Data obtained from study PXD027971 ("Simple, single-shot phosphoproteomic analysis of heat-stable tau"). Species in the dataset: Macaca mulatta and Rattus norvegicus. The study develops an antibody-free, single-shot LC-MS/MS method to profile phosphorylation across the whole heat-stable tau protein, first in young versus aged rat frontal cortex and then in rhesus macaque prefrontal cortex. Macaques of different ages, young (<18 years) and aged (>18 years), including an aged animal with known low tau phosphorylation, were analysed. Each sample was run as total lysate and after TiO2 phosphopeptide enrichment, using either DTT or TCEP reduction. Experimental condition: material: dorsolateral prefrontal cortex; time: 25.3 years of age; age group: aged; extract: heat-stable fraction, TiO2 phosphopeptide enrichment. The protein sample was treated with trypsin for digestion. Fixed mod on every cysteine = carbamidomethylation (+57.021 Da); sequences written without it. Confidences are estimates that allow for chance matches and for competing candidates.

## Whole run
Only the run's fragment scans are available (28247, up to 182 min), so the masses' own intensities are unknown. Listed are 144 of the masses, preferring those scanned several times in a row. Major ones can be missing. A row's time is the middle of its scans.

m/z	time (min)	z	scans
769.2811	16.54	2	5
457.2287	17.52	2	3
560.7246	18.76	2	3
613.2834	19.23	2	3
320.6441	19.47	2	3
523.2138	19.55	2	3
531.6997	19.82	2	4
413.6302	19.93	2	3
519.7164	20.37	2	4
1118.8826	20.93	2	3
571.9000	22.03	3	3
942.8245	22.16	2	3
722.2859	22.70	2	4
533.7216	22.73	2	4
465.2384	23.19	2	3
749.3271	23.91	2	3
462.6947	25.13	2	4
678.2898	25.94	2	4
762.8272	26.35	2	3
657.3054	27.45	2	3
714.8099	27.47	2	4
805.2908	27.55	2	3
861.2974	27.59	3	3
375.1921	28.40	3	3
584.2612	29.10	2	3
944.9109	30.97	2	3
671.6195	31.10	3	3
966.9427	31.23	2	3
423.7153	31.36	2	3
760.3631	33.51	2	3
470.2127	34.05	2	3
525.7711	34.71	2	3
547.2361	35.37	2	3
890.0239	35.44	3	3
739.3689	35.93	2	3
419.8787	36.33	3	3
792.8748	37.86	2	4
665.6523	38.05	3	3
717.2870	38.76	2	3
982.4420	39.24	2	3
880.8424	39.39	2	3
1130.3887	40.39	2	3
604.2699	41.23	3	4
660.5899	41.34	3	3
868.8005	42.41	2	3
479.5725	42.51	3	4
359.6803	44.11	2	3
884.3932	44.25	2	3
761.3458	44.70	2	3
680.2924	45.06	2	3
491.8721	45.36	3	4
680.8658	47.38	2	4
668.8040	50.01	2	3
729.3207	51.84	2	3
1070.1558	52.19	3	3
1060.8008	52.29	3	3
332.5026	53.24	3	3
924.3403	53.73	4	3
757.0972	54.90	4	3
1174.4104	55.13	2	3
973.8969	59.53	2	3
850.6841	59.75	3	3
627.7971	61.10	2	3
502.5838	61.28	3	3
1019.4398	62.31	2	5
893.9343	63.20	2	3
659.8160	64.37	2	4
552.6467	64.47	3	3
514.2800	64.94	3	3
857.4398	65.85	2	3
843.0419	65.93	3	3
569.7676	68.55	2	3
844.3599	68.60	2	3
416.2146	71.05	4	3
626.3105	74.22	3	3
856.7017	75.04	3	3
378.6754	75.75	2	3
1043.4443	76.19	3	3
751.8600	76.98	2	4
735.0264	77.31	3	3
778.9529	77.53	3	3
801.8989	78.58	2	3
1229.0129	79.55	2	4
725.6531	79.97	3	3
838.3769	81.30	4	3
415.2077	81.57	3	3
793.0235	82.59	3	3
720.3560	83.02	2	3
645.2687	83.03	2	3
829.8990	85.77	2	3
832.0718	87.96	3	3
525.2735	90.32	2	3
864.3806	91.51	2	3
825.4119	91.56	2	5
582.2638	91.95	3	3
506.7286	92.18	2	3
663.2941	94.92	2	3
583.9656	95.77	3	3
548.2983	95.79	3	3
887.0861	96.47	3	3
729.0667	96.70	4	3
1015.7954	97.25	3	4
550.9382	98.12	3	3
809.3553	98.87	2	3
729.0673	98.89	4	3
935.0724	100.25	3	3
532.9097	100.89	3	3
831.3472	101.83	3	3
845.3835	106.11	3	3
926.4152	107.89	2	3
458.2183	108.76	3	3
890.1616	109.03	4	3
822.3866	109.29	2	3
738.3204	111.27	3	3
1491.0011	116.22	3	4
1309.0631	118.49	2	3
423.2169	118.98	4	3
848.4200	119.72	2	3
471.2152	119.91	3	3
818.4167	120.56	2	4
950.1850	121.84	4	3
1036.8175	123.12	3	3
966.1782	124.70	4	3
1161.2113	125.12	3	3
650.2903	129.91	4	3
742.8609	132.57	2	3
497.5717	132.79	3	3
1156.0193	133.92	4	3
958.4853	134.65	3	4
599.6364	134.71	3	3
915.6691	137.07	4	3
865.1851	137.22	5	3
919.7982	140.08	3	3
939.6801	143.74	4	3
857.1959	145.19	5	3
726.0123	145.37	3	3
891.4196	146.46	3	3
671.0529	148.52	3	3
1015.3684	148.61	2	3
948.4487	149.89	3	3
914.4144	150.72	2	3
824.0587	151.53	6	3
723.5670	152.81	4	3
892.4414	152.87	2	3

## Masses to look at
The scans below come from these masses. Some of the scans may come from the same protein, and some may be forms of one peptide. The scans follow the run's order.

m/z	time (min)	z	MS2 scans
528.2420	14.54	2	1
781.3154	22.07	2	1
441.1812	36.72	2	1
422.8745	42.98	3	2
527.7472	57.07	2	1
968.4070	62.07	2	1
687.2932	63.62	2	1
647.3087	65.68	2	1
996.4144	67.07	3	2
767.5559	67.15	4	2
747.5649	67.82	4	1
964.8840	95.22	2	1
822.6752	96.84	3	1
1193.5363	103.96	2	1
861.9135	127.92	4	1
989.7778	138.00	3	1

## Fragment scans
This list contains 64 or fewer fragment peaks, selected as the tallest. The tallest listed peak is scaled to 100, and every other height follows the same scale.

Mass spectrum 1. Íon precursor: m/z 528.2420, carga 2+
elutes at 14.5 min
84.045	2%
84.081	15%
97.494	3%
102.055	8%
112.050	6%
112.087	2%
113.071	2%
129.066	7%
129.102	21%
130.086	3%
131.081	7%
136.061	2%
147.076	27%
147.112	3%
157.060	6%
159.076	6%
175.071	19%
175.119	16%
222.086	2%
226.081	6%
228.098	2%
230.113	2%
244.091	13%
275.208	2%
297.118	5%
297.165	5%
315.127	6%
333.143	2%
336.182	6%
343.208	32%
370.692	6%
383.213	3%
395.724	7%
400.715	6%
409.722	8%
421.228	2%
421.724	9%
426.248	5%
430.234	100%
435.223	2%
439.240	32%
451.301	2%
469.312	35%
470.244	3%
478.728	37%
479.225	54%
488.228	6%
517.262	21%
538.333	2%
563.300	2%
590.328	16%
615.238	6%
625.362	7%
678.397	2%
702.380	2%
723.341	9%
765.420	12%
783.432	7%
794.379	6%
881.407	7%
Fragment ions: 84.081 is K-NH3 immonium; 129.102 is y1-H2O; 130.086 is y1-NH3; 147.076 is a2; 147.112 is y1; 157.060 is b2-H2O; 175.071 is b2; 244.091 is b3-H2O; 275.208 is y2; 315.127 is b4-H2O; 333.143 is b4; 451.301 is y4-H2O; 469.312 is y4; 538.333 is y5-H3PO4; 625.362 is y6-H3PO4; 723.341 is y6; 783.432 is y8-H3PO4; 794.379 is y7; 881.407 is y8
Peptide candidates: {"SSSASS[Phospho]PPKK": "fairly confident", "SSSAS[Phospho]SPPKK": "doubtful"}

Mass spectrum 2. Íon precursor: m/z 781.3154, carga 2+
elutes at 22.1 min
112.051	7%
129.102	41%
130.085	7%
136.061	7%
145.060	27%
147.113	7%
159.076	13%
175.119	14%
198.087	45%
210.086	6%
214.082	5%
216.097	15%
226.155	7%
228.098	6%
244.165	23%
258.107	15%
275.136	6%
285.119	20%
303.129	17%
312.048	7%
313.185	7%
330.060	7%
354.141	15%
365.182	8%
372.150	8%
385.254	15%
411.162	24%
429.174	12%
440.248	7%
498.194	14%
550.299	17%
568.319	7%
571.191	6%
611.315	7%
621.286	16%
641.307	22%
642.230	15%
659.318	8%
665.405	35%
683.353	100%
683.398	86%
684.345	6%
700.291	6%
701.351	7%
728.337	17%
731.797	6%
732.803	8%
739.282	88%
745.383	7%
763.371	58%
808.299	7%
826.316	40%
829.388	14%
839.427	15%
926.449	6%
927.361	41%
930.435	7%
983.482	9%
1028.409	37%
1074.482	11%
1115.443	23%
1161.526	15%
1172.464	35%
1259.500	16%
Fragment ions: 129.102 is y1-H2O; 130.085 is y1-NH3; 145.060 is b2; 147.113 is y1; 159.076 is SA internal; 198.087 is b3-H2O; 216.097 is b3; 226.155 is y2-H2O; 244.165 is y2; 275.136 is a4; 285.119 is b4-H2O; 303.129 is b4; 313.185 is y3-H3PO4; 372.150 is b5-H2O; 411.162 is y3; 429.174 is b6-H2O; 571.191 is y4; 641.307 is y6-H3PO4; 642.230 is y5; 728.337 is y7-H3PO4; 739.282 is y6; 808.299 is y7-H2O; 826.316 is y7; 829.388 is y8-H3PO4; 927.361 is y8; 930.435 is y9-H3PO4; 1028.409 is y9; 1074.482 is y11-H3PO4; 1115.443 is y10; 1161.526 is y12-H3PO4; 1172.464 is y11; 1259.500 is y12
Peptide candidates: {"GSASSGSTTSPACS[Phospho]PK": "confident"}

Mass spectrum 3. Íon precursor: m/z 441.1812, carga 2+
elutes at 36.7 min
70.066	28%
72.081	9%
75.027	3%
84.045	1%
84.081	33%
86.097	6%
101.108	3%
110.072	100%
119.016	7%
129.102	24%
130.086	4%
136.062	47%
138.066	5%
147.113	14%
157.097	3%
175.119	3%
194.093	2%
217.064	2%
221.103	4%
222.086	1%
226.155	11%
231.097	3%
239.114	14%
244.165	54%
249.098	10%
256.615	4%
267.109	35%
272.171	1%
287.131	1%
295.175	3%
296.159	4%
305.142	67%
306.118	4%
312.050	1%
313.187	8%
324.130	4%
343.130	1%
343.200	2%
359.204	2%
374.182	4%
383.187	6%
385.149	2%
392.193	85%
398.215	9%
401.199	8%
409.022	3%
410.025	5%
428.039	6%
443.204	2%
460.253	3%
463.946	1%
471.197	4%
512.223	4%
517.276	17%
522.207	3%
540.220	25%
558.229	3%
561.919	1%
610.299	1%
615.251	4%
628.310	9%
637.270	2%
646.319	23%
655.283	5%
Fragment ions: 70.066 is P immonium; 84.045 is E-H2O immonium; 84.081 is K-NH3 immonium; 101.108 is K immonium; 110.072 is H immonium; 129.102 is y1-H2O; 130.086 is y1-NH3; 147.113 is y1; 226.155 is y2-H2O; 239.114 is a2; 244.165 is y2; 249.098 is b2-H2O; 267.109 is b2; 306.118 is b3-H2O; 313.187 is y3-H3PO4; 324.130 is b3; 392.193 is prec-H3PO4++; 443.204 is a4; 460.253 is y4-H3PO4; 471.197 is b4; 517.276 is y5-H3PO4; 540.220 is b5-H3PO4; 558.229 is y4; 615.251 is y5; 637.270 is b6-H3PO4; 646.319 is y6-H3PO4
Peptide candidates: {"HEGFS[Phospho]PK": "confident"}

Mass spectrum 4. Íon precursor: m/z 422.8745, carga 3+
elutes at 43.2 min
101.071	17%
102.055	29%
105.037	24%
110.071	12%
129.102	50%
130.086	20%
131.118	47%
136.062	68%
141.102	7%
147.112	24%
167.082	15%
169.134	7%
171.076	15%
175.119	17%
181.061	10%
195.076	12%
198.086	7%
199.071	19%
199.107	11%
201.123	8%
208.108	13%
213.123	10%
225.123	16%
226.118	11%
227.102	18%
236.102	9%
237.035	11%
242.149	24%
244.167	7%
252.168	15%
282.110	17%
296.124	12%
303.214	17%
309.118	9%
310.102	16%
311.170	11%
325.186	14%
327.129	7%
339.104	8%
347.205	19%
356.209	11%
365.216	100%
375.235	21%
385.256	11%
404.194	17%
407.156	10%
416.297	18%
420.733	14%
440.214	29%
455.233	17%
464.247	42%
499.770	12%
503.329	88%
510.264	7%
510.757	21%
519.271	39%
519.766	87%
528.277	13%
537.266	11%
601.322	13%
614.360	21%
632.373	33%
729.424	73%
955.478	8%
Fragment ions: 101.071 is Q immonium; 102.055 is E immonium; 129.102 is y1-H2O; 130.086 is y1-NH3; 147.112 is y1; 199.107 is EP-CO internal; 201.123 is SI internal; 225.123 is b2-NH3; 227.102 is EP internal; 242.149 is b2; 252.168 is y4++; 303.214 is y2; 311.170 is b3-H3PO4; 356.209 is y6-H2O++; 365.216 is y6++; 416.297 is y3; 420.733 is y7-H2O++; 440.214 is b4-H3PO4; 464.247 is y8-H3PO4++; 503.329 is y4; 528.277 is y9-H3PO4++; 537.266 is b5-H3PO4; 614.360 is y5-H2O; 632.373 is y5; 729.424 is y6
Peptide candidates: {"LQS[Phospho]EPESIRK": "confident"}

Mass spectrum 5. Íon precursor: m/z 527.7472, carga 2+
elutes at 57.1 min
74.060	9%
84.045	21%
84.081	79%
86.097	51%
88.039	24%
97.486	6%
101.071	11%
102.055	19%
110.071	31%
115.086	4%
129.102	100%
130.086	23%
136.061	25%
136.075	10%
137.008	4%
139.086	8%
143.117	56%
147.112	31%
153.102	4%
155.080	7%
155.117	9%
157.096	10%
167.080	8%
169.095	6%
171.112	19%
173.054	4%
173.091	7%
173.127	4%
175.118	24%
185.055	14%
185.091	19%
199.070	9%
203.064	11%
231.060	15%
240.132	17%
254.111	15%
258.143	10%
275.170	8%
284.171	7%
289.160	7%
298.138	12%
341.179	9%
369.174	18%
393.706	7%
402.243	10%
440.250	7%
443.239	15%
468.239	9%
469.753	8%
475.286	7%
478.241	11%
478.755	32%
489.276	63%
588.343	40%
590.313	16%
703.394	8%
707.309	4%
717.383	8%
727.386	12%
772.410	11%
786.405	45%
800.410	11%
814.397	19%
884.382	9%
Fragment ions: 84.045 is E-H2O immonium; 86.097 is L/I immonium; 102.055 is E immonium; 143.117 is a2; 153.102 is b2-H2O; 171.112 is b2; 175.118 is y1; 240.132 is b3-H3PO4; 289.160 is y2; 369.174 is b4-H3PO4; 393.706 is y7-H3PO4++; 402.243 is y3; 443.239 is y8-H3PO4++; 468.239 is b5-H3PO4; 478.755 is prec-H3PO4++; 489.276 is y4; 588.343 is y5; 717.383 is y6; 786.405 is y7-H3PO4; 884.382 is y7
Peptide candidates: {"AVS[Phospho]EVSINR": "fairly confident"}

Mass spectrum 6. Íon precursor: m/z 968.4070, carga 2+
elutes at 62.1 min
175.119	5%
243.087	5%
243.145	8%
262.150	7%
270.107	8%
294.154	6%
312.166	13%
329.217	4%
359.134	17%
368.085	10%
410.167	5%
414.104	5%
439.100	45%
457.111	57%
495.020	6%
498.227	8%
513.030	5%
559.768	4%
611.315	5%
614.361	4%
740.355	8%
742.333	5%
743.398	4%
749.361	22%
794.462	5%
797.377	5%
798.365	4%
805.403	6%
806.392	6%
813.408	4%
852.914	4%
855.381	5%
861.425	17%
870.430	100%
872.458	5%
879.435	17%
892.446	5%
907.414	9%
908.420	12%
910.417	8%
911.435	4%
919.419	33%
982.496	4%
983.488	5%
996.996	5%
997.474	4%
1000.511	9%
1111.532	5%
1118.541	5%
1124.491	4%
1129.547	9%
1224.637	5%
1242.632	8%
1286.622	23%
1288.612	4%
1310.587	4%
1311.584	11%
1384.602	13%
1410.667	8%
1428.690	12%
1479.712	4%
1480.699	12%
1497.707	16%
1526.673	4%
Fragment ions: 270.107 is b3-H3PO4; 368.085 is b3; 907.414 is y8; 908.420 is y8 isotope; 1310.587 is y12; 1311.584 is y12 isotope
Peptide candidates: {"S[Phospho]EAASVSTTNPSQGEDFK with an M+1 precursor": "tentative"}

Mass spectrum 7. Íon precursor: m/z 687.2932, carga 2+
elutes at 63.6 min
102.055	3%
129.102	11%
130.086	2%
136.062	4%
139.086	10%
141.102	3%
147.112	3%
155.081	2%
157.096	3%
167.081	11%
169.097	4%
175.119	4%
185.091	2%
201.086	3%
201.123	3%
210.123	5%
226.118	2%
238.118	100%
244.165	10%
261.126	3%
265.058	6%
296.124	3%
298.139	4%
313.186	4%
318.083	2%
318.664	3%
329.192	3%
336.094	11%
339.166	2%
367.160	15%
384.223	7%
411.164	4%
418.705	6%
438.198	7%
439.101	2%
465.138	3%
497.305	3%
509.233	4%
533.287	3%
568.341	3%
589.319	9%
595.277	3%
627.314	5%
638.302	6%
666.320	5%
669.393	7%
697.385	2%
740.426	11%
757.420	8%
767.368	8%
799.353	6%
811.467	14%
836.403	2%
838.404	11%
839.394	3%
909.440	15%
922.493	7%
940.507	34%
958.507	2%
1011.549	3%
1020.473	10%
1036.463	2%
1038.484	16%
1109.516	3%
Fragment ions: 102.055 is E immonium; 129.102 is y1-H2O; 130.086 is y1-NH3; 141.102 is PA-CO internal; 147.112 is y1; 167.081 is b2-H3PO4; 169.097 is PA internal; 201.086 is AE internal; 238.118 is b3-H3PO4; 244.165 is y2; 265.058 is b2; 298.139 is PAE internal; 313.186 is y3-H3PO4; 318.083 is b3-H2O; 336.094 is b3; 367.160 is b4-H3PO4; 384.223 is y4-H3PO4; 411.164 is y3; 438.198 is b5-H3PO4; 465.138 is b4; 497.305 is y5-H3PO4; 509.233 is b6-H3PO4; 568.341 is y6-H3PO4; 595.277 is y5; 638.302 is prec-H3PO4++; 666.320 is y6; 669.393 is y7-H3PO4; 740.426 is y8-H3PO4; 767.368 is y7; 811.467 is y9-H3PO4; 838.404 is y8; 909.440 is y9; 940.507 is y10-H3PO4; 1011.549 is y11-H3PO4; 1020.473 is y10-H2O; 1038.484 is y10; 1109.516 is y11
Peptide candidates: {"S[Phospho]PAEAATALAS[Phospho]PK": "confident"}

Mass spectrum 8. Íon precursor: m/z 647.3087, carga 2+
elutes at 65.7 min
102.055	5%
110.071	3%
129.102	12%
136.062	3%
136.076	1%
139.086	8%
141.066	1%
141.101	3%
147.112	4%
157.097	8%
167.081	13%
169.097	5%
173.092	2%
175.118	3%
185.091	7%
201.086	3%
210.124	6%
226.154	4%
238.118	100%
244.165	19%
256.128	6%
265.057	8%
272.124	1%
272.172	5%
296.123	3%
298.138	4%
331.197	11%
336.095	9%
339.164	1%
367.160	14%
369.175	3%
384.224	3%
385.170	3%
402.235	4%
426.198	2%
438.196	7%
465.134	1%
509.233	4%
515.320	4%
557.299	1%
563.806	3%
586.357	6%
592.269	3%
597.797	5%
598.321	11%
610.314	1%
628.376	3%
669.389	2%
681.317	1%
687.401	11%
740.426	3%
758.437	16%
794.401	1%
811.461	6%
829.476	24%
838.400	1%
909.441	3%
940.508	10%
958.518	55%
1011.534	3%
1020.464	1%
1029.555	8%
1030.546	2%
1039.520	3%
Relative to scan 7, this peptide measures about 79.97 Da lighter. The peaks in common include that scan's b2, b3, b4, y1 and y2. Shifted by that mass: that scan's y3 to 331.197, y5 to 515.320, y6 to 586.357, y7 to 687.401, y8 to 758.437.
Fragment ions: 102.055 is E immonium; 129.102 is y1-H2O; 141.101 is PA-CO internal; 147.112 is y1; 157.097 is SP-CO internal; 167.081 is b2-H3PO4; 169.097 is PA internal; 173.092 is AT internal; 185.091 is SP internal; 201.086 is AE internal; 226.154 is y2-H2O; 238.118 is b3-H3PO4; 244.165 is y2; 256.128 is ASP internal; 265.057 is b2; 272.124 is AEA internal; 298.138 is PAE internal; 331.197 is y3; 336.095 is b3; 367.160 is b4-H3PO4; 369.175 is PAEA internal; 384.224 is y4-H2O; 402.235 is y4; 438.196 is b5-H3PO4; 465.134 is b4; 509.233 is b6-H3PO4; 515.320 is y5; 563.806 is y12++; 586.357 is y6; 598.321 is prec-H3PO4++; 669.389 is y7-H2O; 681.317 is b8-H3PO4; 687.401 is y7; 740.426 is y8-H2O; 758.437 is y8; 794.401 is b9-H3PO4; 811.461 is y9-H2O; 829.476 is y9; 940.508 is y10-H2O; 958.518 is y10; 1029.555 is y11
Peptide candidates: {"S[Phospho]PAEAATALASPK": "confident"}

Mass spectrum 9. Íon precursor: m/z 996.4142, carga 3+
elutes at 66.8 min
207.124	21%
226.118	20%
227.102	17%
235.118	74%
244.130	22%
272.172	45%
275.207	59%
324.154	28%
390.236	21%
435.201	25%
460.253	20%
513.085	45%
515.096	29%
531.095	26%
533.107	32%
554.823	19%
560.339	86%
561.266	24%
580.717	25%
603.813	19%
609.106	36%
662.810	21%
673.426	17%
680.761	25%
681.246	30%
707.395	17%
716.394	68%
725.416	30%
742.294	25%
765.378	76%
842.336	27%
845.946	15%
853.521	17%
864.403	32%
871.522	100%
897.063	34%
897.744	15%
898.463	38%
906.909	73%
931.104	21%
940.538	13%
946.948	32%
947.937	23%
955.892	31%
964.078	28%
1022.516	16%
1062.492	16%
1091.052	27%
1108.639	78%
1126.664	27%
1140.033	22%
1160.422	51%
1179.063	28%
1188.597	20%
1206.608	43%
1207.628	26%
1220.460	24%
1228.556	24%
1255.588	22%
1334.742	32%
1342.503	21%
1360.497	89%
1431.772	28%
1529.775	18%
Fragment ions: 207.124 is PH-CO internal; 227.102 is EP internal; 235.118 is PH internal; 244.130 is DK internal; 275.207 is y2; 324.154 is PPE internal; 390.236 is y3; 435.201 is b4; 554.823 is y11-H3PO4++; 560.339 is y5; 603.813 is y11++; 673.426 is y6; 680.761 is b13-H3PO4++; 681.246 is PHSEDD internal; 716.394 is y14-H3PO4++; 765.378 is y14++; 842.336 is b16-H3PO4++; 853.521 is y8-H2O; 871.522 is y8; 940.538 is y9-H3PO4; 1062.492 is y20-H3PO4++; 1108.639 is y11-H3PO4; 1188.597 is y11-H2O; 1206.608 is y11; 1220.460 is b11; 1334.742 is y13-H3PO4; 1360.497 is b13-H3PO4; 1431.772 is y14-H3PO4; 1529.775 is y14
Peptide candidates: {"AEPHSEDDSHDAS[Phospho]PPEPAS[Phospho]PTIGLDKK": "fairly confident"}

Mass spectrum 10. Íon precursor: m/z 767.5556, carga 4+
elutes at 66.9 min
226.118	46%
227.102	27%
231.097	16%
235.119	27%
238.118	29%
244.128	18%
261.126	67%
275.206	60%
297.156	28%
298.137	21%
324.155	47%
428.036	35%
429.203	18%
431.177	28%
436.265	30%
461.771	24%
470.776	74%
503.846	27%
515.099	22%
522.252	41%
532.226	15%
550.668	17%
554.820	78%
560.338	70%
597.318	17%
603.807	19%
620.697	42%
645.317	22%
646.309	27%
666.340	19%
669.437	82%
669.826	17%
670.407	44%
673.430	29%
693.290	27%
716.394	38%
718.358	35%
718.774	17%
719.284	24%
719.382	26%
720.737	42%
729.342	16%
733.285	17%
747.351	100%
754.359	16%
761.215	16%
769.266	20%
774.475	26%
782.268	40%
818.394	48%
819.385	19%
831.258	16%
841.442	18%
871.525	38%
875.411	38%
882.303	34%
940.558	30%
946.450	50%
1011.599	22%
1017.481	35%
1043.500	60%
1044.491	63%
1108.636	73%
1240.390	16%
Fragment ions: 275.206 is y2; 298.137 is b3; 324.155 is PPE internal; 436.265 is y8++; 470.776 is y9-H3PO4++; 554.820 is y11-H3PO4++; 560.338 is y5; 597.318 is PTIGLD internal; 603.807 is y11++; 673.430 is y6; 716.394 is y14-H3PO4++; 720.737 is b13-H3PO4++; 761.215 is PHS[Phospho]EDD internal; 769.266 is b14-H3PO4++; 774.475 is y7; 871.525 is y8; 882.303 is b16-H3PO4++; 940.558 is y9-H3PO4; 1108.636 is y11-H3PO4
Peptide candidates: {"AEPHS[Phospho]EDDSHDAS[Phospho]PPEPAS[Phospho]PTIGLDKK": "tentative", "AEPHSEDDS[Phospho]HDAS[Phospho]PPEPAS[Phospho]PTIGLDKK": "doubtful", "AEPHS[Phospho]EDDS[Phospho]HDASPPEPAS[Phospho]PTIGLDKK": "doubtful"}

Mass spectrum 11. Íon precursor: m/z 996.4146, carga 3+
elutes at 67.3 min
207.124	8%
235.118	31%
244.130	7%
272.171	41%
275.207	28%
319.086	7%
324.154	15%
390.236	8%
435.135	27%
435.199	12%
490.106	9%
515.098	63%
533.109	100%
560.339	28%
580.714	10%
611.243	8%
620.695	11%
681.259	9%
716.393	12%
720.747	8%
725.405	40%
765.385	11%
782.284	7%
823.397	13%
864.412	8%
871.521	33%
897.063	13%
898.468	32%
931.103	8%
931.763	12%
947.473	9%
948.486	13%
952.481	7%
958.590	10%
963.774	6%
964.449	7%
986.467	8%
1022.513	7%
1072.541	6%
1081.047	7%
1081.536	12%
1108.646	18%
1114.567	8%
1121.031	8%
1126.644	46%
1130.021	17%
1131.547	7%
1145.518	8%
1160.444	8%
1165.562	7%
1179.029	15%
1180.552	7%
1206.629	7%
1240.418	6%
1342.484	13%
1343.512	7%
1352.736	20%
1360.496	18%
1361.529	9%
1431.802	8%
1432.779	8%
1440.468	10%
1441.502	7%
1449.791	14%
Same precursor as scan 9. A modification may sit on another residue here, which would move the fragments between the two sites. Recurring here: scan 9's b4, y2, y3, y5 and y8.
Fragment ions: 275.207 is y2; 324.154 is PPE internal; 390.236 is y3; 435.199 is b4; 560.339 is y5; 716.393 is y14-H2O++; 725.405 is y14++; 871.521 is y8; 1126.644 is y11; 1352.736 is y13; 1432.779 is y14-NH3; 1440.468 is b13-H3PO4; 1449.791 is y14
Peptide candidates: {"AEPHS[Phospho]EDDSHDAS[Phospho]PPEPASPTIGLDKK": "tentative", "AEPHSEDDS[Phospho]HDAS[Phospho]PPEPASPTIGLDKK": "doubtful", "AEPHS[Phospho]EDDS[Phospho]HDASPPEPASPTIGLDKK": "doubtful"}

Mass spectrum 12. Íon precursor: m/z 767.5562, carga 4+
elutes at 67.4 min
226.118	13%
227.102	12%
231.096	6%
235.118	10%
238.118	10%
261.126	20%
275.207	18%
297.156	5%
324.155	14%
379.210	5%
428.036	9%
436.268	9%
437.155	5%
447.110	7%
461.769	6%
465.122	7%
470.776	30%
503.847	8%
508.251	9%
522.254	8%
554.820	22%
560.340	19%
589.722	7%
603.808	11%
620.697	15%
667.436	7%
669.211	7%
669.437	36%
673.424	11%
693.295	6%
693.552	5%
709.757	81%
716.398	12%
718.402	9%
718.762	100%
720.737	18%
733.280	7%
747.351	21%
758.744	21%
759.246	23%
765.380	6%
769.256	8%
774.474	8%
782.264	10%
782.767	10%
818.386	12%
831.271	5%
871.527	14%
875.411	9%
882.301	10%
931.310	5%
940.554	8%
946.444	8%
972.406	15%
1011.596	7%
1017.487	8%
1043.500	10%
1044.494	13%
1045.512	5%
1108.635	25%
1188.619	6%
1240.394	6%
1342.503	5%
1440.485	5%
Fragment ions: 275.207 is y2; 324.155 is PPE internal; 436.268 is y8++; 470.776 is y9-H3PO4++; 554.820 is y11-H3PO4++; 560.340 is y5; 603.808 is y11++; 673.424 is y6; 716.398 is y14-H3PO4++; 720.737 is b13-H3PO4++; 765.380 is y14++; 769.256 is b14-H3PO4++; 774.474 is y7; 871.527 is y8; 875.411 is y16-H2O++; 882.301 is b16-H3PO4++; 931.310 is b16++; 940.554 is y9-H3PO4; 1011.596 is y10-H3PO4; 1108.635 is y11-H3PO4; 1188.619 is y11-H2O; 1440.485 is b13-H3PO4
Peptide candidates: {"AEPHS[Phospho]EDDSHDAS[Phospho]PPEPAS[Phospho]PTIGLDKK": "tentative", "AEPHSEDDS[Phospho]HDAS[Phospho]PPEPAS[Phospho]PTIGLDKK": "doubtful", "AEPHS[Phospho]EDDS[Phospho]HDASPPEPAS[Phospho]PTIGLDKK": "doubtful"}

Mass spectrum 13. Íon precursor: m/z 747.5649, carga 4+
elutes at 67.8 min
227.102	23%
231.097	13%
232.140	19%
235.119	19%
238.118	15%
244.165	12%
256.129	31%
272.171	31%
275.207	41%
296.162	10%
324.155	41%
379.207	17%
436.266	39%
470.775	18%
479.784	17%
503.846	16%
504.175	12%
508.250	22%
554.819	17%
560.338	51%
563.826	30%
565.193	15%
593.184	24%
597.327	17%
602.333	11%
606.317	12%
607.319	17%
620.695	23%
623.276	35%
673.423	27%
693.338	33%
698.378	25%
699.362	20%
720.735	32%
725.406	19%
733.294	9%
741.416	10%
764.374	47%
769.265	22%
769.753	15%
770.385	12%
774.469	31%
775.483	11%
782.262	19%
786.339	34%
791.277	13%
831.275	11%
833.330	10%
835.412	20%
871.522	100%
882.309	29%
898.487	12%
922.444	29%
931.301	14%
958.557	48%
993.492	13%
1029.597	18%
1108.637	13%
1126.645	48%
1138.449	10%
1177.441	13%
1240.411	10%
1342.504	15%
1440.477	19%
Same neutral mass as scan 9, at another charge. A modification may sit on another residue here, which would move the fragments between the two sites. Shared peaks include that scan's y2, y5, y6 and y8.
Fragment ions: 227.102 is EP internal; 235.119 is PH internal; 238.118 is PAS-H2O internal; 256.129 is PAS internal; 275.207 is y2; 324.155 is PPE internal; 436.266 is y8++; 470.775 is y9-H2O++; 479.784 is y9++; 554.819 is y11-H2O++; 560.338 is y5; 563.826 is y11++; 597.327 is PTIGLD internal; 673.423 is y6; 720.735 is b13-H3PO4++; 725.406 is y14++; 769.265 is b14-H3PO4++; 774.469 is y7; 835.412 is y16-H2O++; 871.522 is y8; 882.309 is b16-H3PO4++; 931.301 is b16++; 958.557 is y9; 1029.597 is y10; 1108.637 is y11-H2O; 1126.645 is y11; 1440.477 is b13-H3PO4
Peptide candidates: {"AEPHS[Phospho]EDDSHDAS[Phospho]PPEPASPTIGLDKK": "tentative", "AEPHSEDDS[Phospho]HDAS[Phospho]PPEPASPTIGLDKK": "doubtful", "AEPHS[Phospho]EDDS[Phospho]HDASPPEPASPTIGLDKK": "doubtful"}

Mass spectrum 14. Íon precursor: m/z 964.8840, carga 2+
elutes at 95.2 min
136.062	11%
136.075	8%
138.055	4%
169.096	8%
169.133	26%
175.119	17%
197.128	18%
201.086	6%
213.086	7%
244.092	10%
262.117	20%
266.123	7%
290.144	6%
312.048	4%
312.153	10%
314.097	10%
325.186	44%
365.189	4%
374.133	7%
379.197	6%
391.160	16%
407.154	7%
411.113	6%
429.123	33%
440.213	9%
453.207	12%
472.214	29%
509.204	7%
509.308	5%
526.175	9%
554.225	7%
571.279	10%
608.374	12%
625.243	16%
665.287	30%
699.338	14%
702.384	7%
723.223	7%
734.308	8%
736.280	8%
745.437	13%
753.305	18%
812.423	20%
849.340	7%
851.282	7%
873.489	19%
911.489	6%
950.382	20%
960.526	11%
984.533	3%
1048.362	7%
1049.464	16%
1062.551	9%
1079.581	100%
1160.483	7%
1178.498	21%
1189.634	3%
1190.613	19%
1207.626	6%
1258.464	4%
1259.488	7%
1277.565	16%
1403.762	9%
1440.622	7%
Fragment ions: 136.075 is Y immonium; 175.119 is y1; 262.117 is b2; 290.144 is y2; 374.133 is b3-NH3; 391.160 is b3; 407.154 is NEY internal; 453.207 is y3; 554.225 is b4; 665.287 is y5; 734.308 is y6-H3PO4; 849.340 is y7-H3PO4; 950.382 is y8-H3PO4; 1048.362 is y8; 1178.498 is y10-H3PO4; 1258.464 is y10-H2O; 1277.565 is y11-H3PO4; 1440.622 is y12-H3PO4
Peptide candidates: {"FNEYVEVTDS[Phospho]PDYDR": "confident"}

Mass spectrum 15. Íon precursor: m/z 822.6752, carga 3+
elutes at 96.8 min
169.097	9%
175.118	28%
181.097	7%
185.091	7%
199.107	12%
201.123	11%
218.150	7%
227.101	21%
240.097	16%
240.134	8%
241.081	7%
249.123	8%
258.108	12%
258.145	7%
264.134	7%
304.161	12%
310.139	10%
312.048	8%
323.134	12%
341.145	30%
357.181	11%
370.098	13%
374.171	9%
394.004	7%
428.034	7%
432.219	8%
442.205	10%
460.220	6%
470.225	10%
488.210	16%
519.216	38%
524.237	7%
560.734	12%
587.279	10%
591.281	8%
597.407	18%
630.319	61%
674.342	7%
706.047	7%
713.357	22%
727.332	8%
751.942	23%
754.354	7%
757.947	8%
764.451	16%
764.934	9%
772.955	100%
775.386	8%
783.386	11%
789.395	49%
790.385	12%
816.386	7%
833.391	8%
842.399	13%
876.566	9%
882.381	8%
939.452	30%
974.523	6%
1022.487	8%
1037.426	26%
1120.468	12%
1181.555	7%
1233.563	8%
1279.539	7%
Fragment ions: 175.118 is y1; 181.097 is PT-H2O internal; 199.107 is PT internal; 227.101 is PE internal; 240.097 is b2-H2O; 240.134 is VSA-H2O internal; 241.081 is b2-NH3; 249.123 is TF internal; 258.108 is b2; 258.145 is VSA internal; 304.161 is y2; 341.145 is b3-H2O; 357.181 is y6-H3PO4++; 432.219 is y3; 470.225 is y8-H3PO4++; 488.210 is b4-H2O; 519.216 is y8++; 560.734 is y9-H3PO4++; 587.279 is b5-H2O; 630.319 is y5; 713.357 is y6-H3PO4; 816.386 is b8-H2O; 842.399 is y7-H3PO4; 882.381 is y16-H3PO4++; 939.452 is y8-H3PO4; 1037.426 is y8; 1120.468 is y9-H3PO4
Peptide candidates: {"EQTFVSAAGDELT[Phospho]PET[Phospho]PTQER": "confident"}

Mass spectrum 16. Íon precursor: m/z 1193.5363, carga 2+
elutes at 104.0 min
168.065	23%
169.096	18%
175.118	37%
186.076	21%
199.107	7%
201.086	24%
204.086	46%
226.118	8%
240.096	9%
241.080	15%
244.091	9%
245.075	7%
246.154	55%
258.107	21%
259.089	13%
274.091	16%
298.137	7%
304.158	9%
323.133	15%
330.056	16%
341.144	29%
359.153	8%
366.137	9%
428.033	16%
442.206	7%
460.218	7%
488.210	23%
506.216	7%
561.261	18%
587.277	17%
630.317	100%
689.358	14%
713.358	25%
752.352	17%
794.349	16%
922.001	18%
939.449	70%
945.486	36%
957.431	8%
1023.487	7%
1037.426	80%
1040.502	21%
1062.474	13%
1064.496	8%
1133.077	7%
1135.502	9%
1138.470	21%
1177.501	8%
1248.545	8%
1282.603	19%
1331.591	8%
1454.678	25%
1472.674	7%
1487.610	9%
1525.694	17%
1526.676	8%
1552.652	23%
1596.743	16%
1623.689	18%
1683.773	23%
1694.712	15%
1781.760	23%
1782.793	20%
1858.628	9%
Relative to scan 15, the neutral mass is about 79.95 Da lighter. The peaks in common include that scan's b2, y1, y2, y5 and y8.
Fragment ions: 175.118 is y1; 199.107 is TP internal; 240.096 is b2-H2O; 241.080 is b2-NH3; 244.091 is AGD internal; 245.075 is DE internal; 258.107 is b2; 304.158 is y2; 341.144 is b3-H2O; 359.153 is b3; 488.210 is b4-H2O; 506.216 is b4; 587.277 is b5-H2O; 630.317 is y5; 713.358 is y6-H3PO4; 939.449 is y8-H3PO4; 1037.426 is y8; 1040.502 is y9-H3PO4; 1138.470 is y9; 1282.603 is y11-H3PO4; 1331.591 is b13-H2O; 1454.678 is y13-H3PO4; 1525.694 is y14-H3PO4; 1552.652 is y13; 1596.743 is y15-H3PO4; 1623.689 is y14; 1683.773 is y16-H3PO4; 1694.712 is y15; 1781.760 is y16
Peptide candidates: {"EQTFVSAAGDELTPET[Phospho]PTQER": "fairly confident"}

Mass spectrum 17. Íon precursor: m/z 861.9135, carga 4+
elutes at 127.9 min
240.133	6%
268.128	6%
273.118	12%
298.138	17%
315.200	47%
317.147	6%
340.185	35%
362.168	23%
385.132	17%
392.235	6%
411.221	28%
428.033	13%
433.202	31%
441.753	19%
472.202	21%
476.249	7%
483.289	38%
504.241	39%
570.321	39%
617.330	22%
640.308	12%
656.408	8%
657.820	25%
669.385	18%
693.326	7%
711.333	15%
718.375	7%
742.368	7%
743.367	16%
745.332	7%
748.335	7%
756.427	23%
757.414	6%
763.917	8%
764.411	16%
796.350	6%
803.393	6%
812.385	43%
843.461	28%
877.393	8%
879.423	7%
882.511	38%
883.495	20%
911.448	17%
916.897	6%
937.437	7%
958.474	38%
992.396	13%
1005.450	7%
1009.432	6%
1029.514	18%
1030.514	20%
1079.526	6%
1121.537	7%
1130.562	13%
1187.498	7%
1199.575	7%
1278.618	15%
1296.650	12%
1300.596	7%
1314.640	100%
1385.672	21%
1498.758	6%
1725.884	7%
Fragment ions: 240.133 is APA internal; 273.118 is SGQ internal; 298.138 is APE internal; 315.200 is y3; 340.185 is PEL internal; 362.168 is b3; 411.221 is APEL internal; 433.202 is b4; 472.202 is PSTAD internal; 476.249 is a5; 483.289 is y5; 504.241 is b5; 570.321 is y6; 617.330 is b6; 657.820 is y14++; 669.385 is y7; 743.367 is b8-H3PO4; 756.427 is y8; 843.461 is y9; 911.448 is b10-H3PO4; 958.474 is y10; 1009.432 is b10; 1029.514 is y11; 1030.514 is y11 isotope; 1079.526 is b12-H3PO4; 1130.562 is y12; 1199.575 is y13-H2O; 1278.618 is b15-H3PO4; 1296.650 is y14-H2O; 1314.640 is y14; 1385.672 is y15; 1498.758 is y16
Peptide candidates: {"DVFAALGS[Phospho]PAPAAGASGQAPELAPSTADSSVSPAPAK with an M+1 precursor": "confident"}

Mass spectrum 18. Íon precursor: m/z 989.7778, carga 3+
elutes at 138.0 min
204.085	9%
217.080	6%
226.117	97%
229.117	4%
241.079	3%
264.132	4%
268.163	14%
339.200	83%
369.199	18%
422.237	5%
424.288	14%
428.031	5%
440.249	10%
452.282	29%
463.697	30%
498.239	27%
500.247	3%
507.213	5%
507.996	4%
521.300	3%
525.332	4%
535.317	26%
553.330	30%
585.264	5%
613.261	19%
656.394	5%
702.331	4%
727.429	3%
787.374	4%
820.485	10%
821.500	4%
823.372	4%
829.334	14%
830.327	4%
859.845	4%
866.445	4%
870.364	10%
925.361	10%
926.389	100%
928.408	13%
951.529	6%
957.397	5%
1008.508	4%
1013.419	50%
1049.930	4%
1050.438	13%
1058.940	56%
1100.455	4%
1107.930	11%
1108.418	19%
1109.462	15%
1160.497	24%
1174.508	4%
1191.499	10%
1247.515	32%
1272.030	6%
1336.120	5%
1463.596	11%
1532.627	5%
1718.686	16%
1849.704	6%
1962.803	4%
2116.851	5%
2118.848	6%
Fragment ions: 217.080 is SE internal; 226.117 is PQ internal; 268.163 is PGL internal; 339.200 is PQL internal; 369.199 is y3; 452.282 is PQLL internal; 463.697 is y8++; 498.239 is y4; 507.213 is y9++; 521.300 is b5-H2O; 553.330 is PQLLT internal; 585.264 is PGLMGE internal; 613.261 is y5; 829.334 is y7; 859.845 is y16-H3PO4++; 925.361 is y17-H3PO4++; 926.389 is y8; 1013.419 is y9; 1058.940 is y20-H3PO4++; 1107.930 is y20++; 1109.462 is y21-H3PO4++; 1160.497 is y10; 1247.515 is y11; 1463.596 is y13; 1532.627 is y14-H3PO4; 1718.686 is y16-H3PO4; 1849.704 is y17-H3PO4; 1962.803 is y18-H3PO4; 2116.851 is y20-H3PO4
Peptide candidates: {"TVPQLLTPGLMGES[Phospho]SESFSPSEDEGHR": "fairly confident", "TVPQLLTPGLMGESS[Phospho]ESFSPSEDEGHR": "doubtful"}

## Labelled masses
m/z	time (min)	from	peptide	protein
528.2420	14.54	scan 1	SSSASS[Phospho]PPKK (site uncertain)	MECP2
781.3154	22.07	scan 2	GSASSGSTTSPACS[Phospho]PK	SAMD14
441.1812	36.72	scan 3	HEGFS[Phospho]PK	SAMD14
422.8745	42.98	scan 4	LQS[Phospho]EPESIRK	CLTA
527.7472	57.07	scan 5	AVS[Phospho]EVSINR	Dlgap1
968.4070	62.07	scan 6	S[Phospho]EAASVSTTNPSQGEDFK with an M+1 precursor (only a guess)	NCAM1, if the peptide is right
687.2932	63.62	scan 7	S[Phospho]PAEAATALAS[Phospho]PK	NCAM1
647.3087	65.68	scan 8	S[Phospho]PAEAATALASPK	NCAM1
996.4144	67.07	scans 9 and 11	AEPHSEDDSHDAS[Phospho]PPEPAS[Phospho]PTIGLDKK	SAMD14
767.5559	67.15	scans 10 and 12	AEPHS[Phospho]EDDSHDAS[Phospho]PPEPAS[Phospho]PTIGLDKK (site uncertain)	SAMD14
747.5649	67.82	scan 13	AEPHS[Phospho]EDDSHDAS[Phospho]PPEPASPTIGLDKK (site uncertain)	SAMD14
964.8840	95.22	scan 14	FNEYVEVTDS[Phospho]PDYDR	PHACTR2
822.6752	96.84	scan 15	EQTFVSAAGDELT[Phospho]PET[Phospho]PTQER	PRUNE2
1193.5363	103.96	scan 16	EQTFVSAAGDELTPET[Phospho]PTQER	PRUNE2
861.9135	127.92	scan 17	DVFAALGS[Phospho]PAPAAGASGQAPELAPSTADSSVSPAPAK with an M+1 precursor	NCAM1
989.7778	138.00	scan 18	TVPQLLTPGLMGES[Phospho]SESFSPSEDEGHR (site uncertain)	PHACTR2

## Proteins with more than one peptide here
- Scans 2, 3, 9, 10, 11, 12 and 13: 3 peptides of Sterile alpha motif domain containing 14 (SAMD14, F7GTU7). These scans cover residues 161-187 and 247-269 of its 444 residues.
- Scans 7, 8 and 17: 2 peptides of Neural cell adhesion molecule 1 (NCAM1, A0A1D5R867). These scans cover residues 996-1008 and 1042-1078 of its 1119 residues. Scan 6 may belong here too.
- Scans 14 and 18: 2 peptides of Phosphatase and actin regulator (PHACTR2, F7GEF0). These scans cover residues 478-504 and 644-658 of its 702 residues.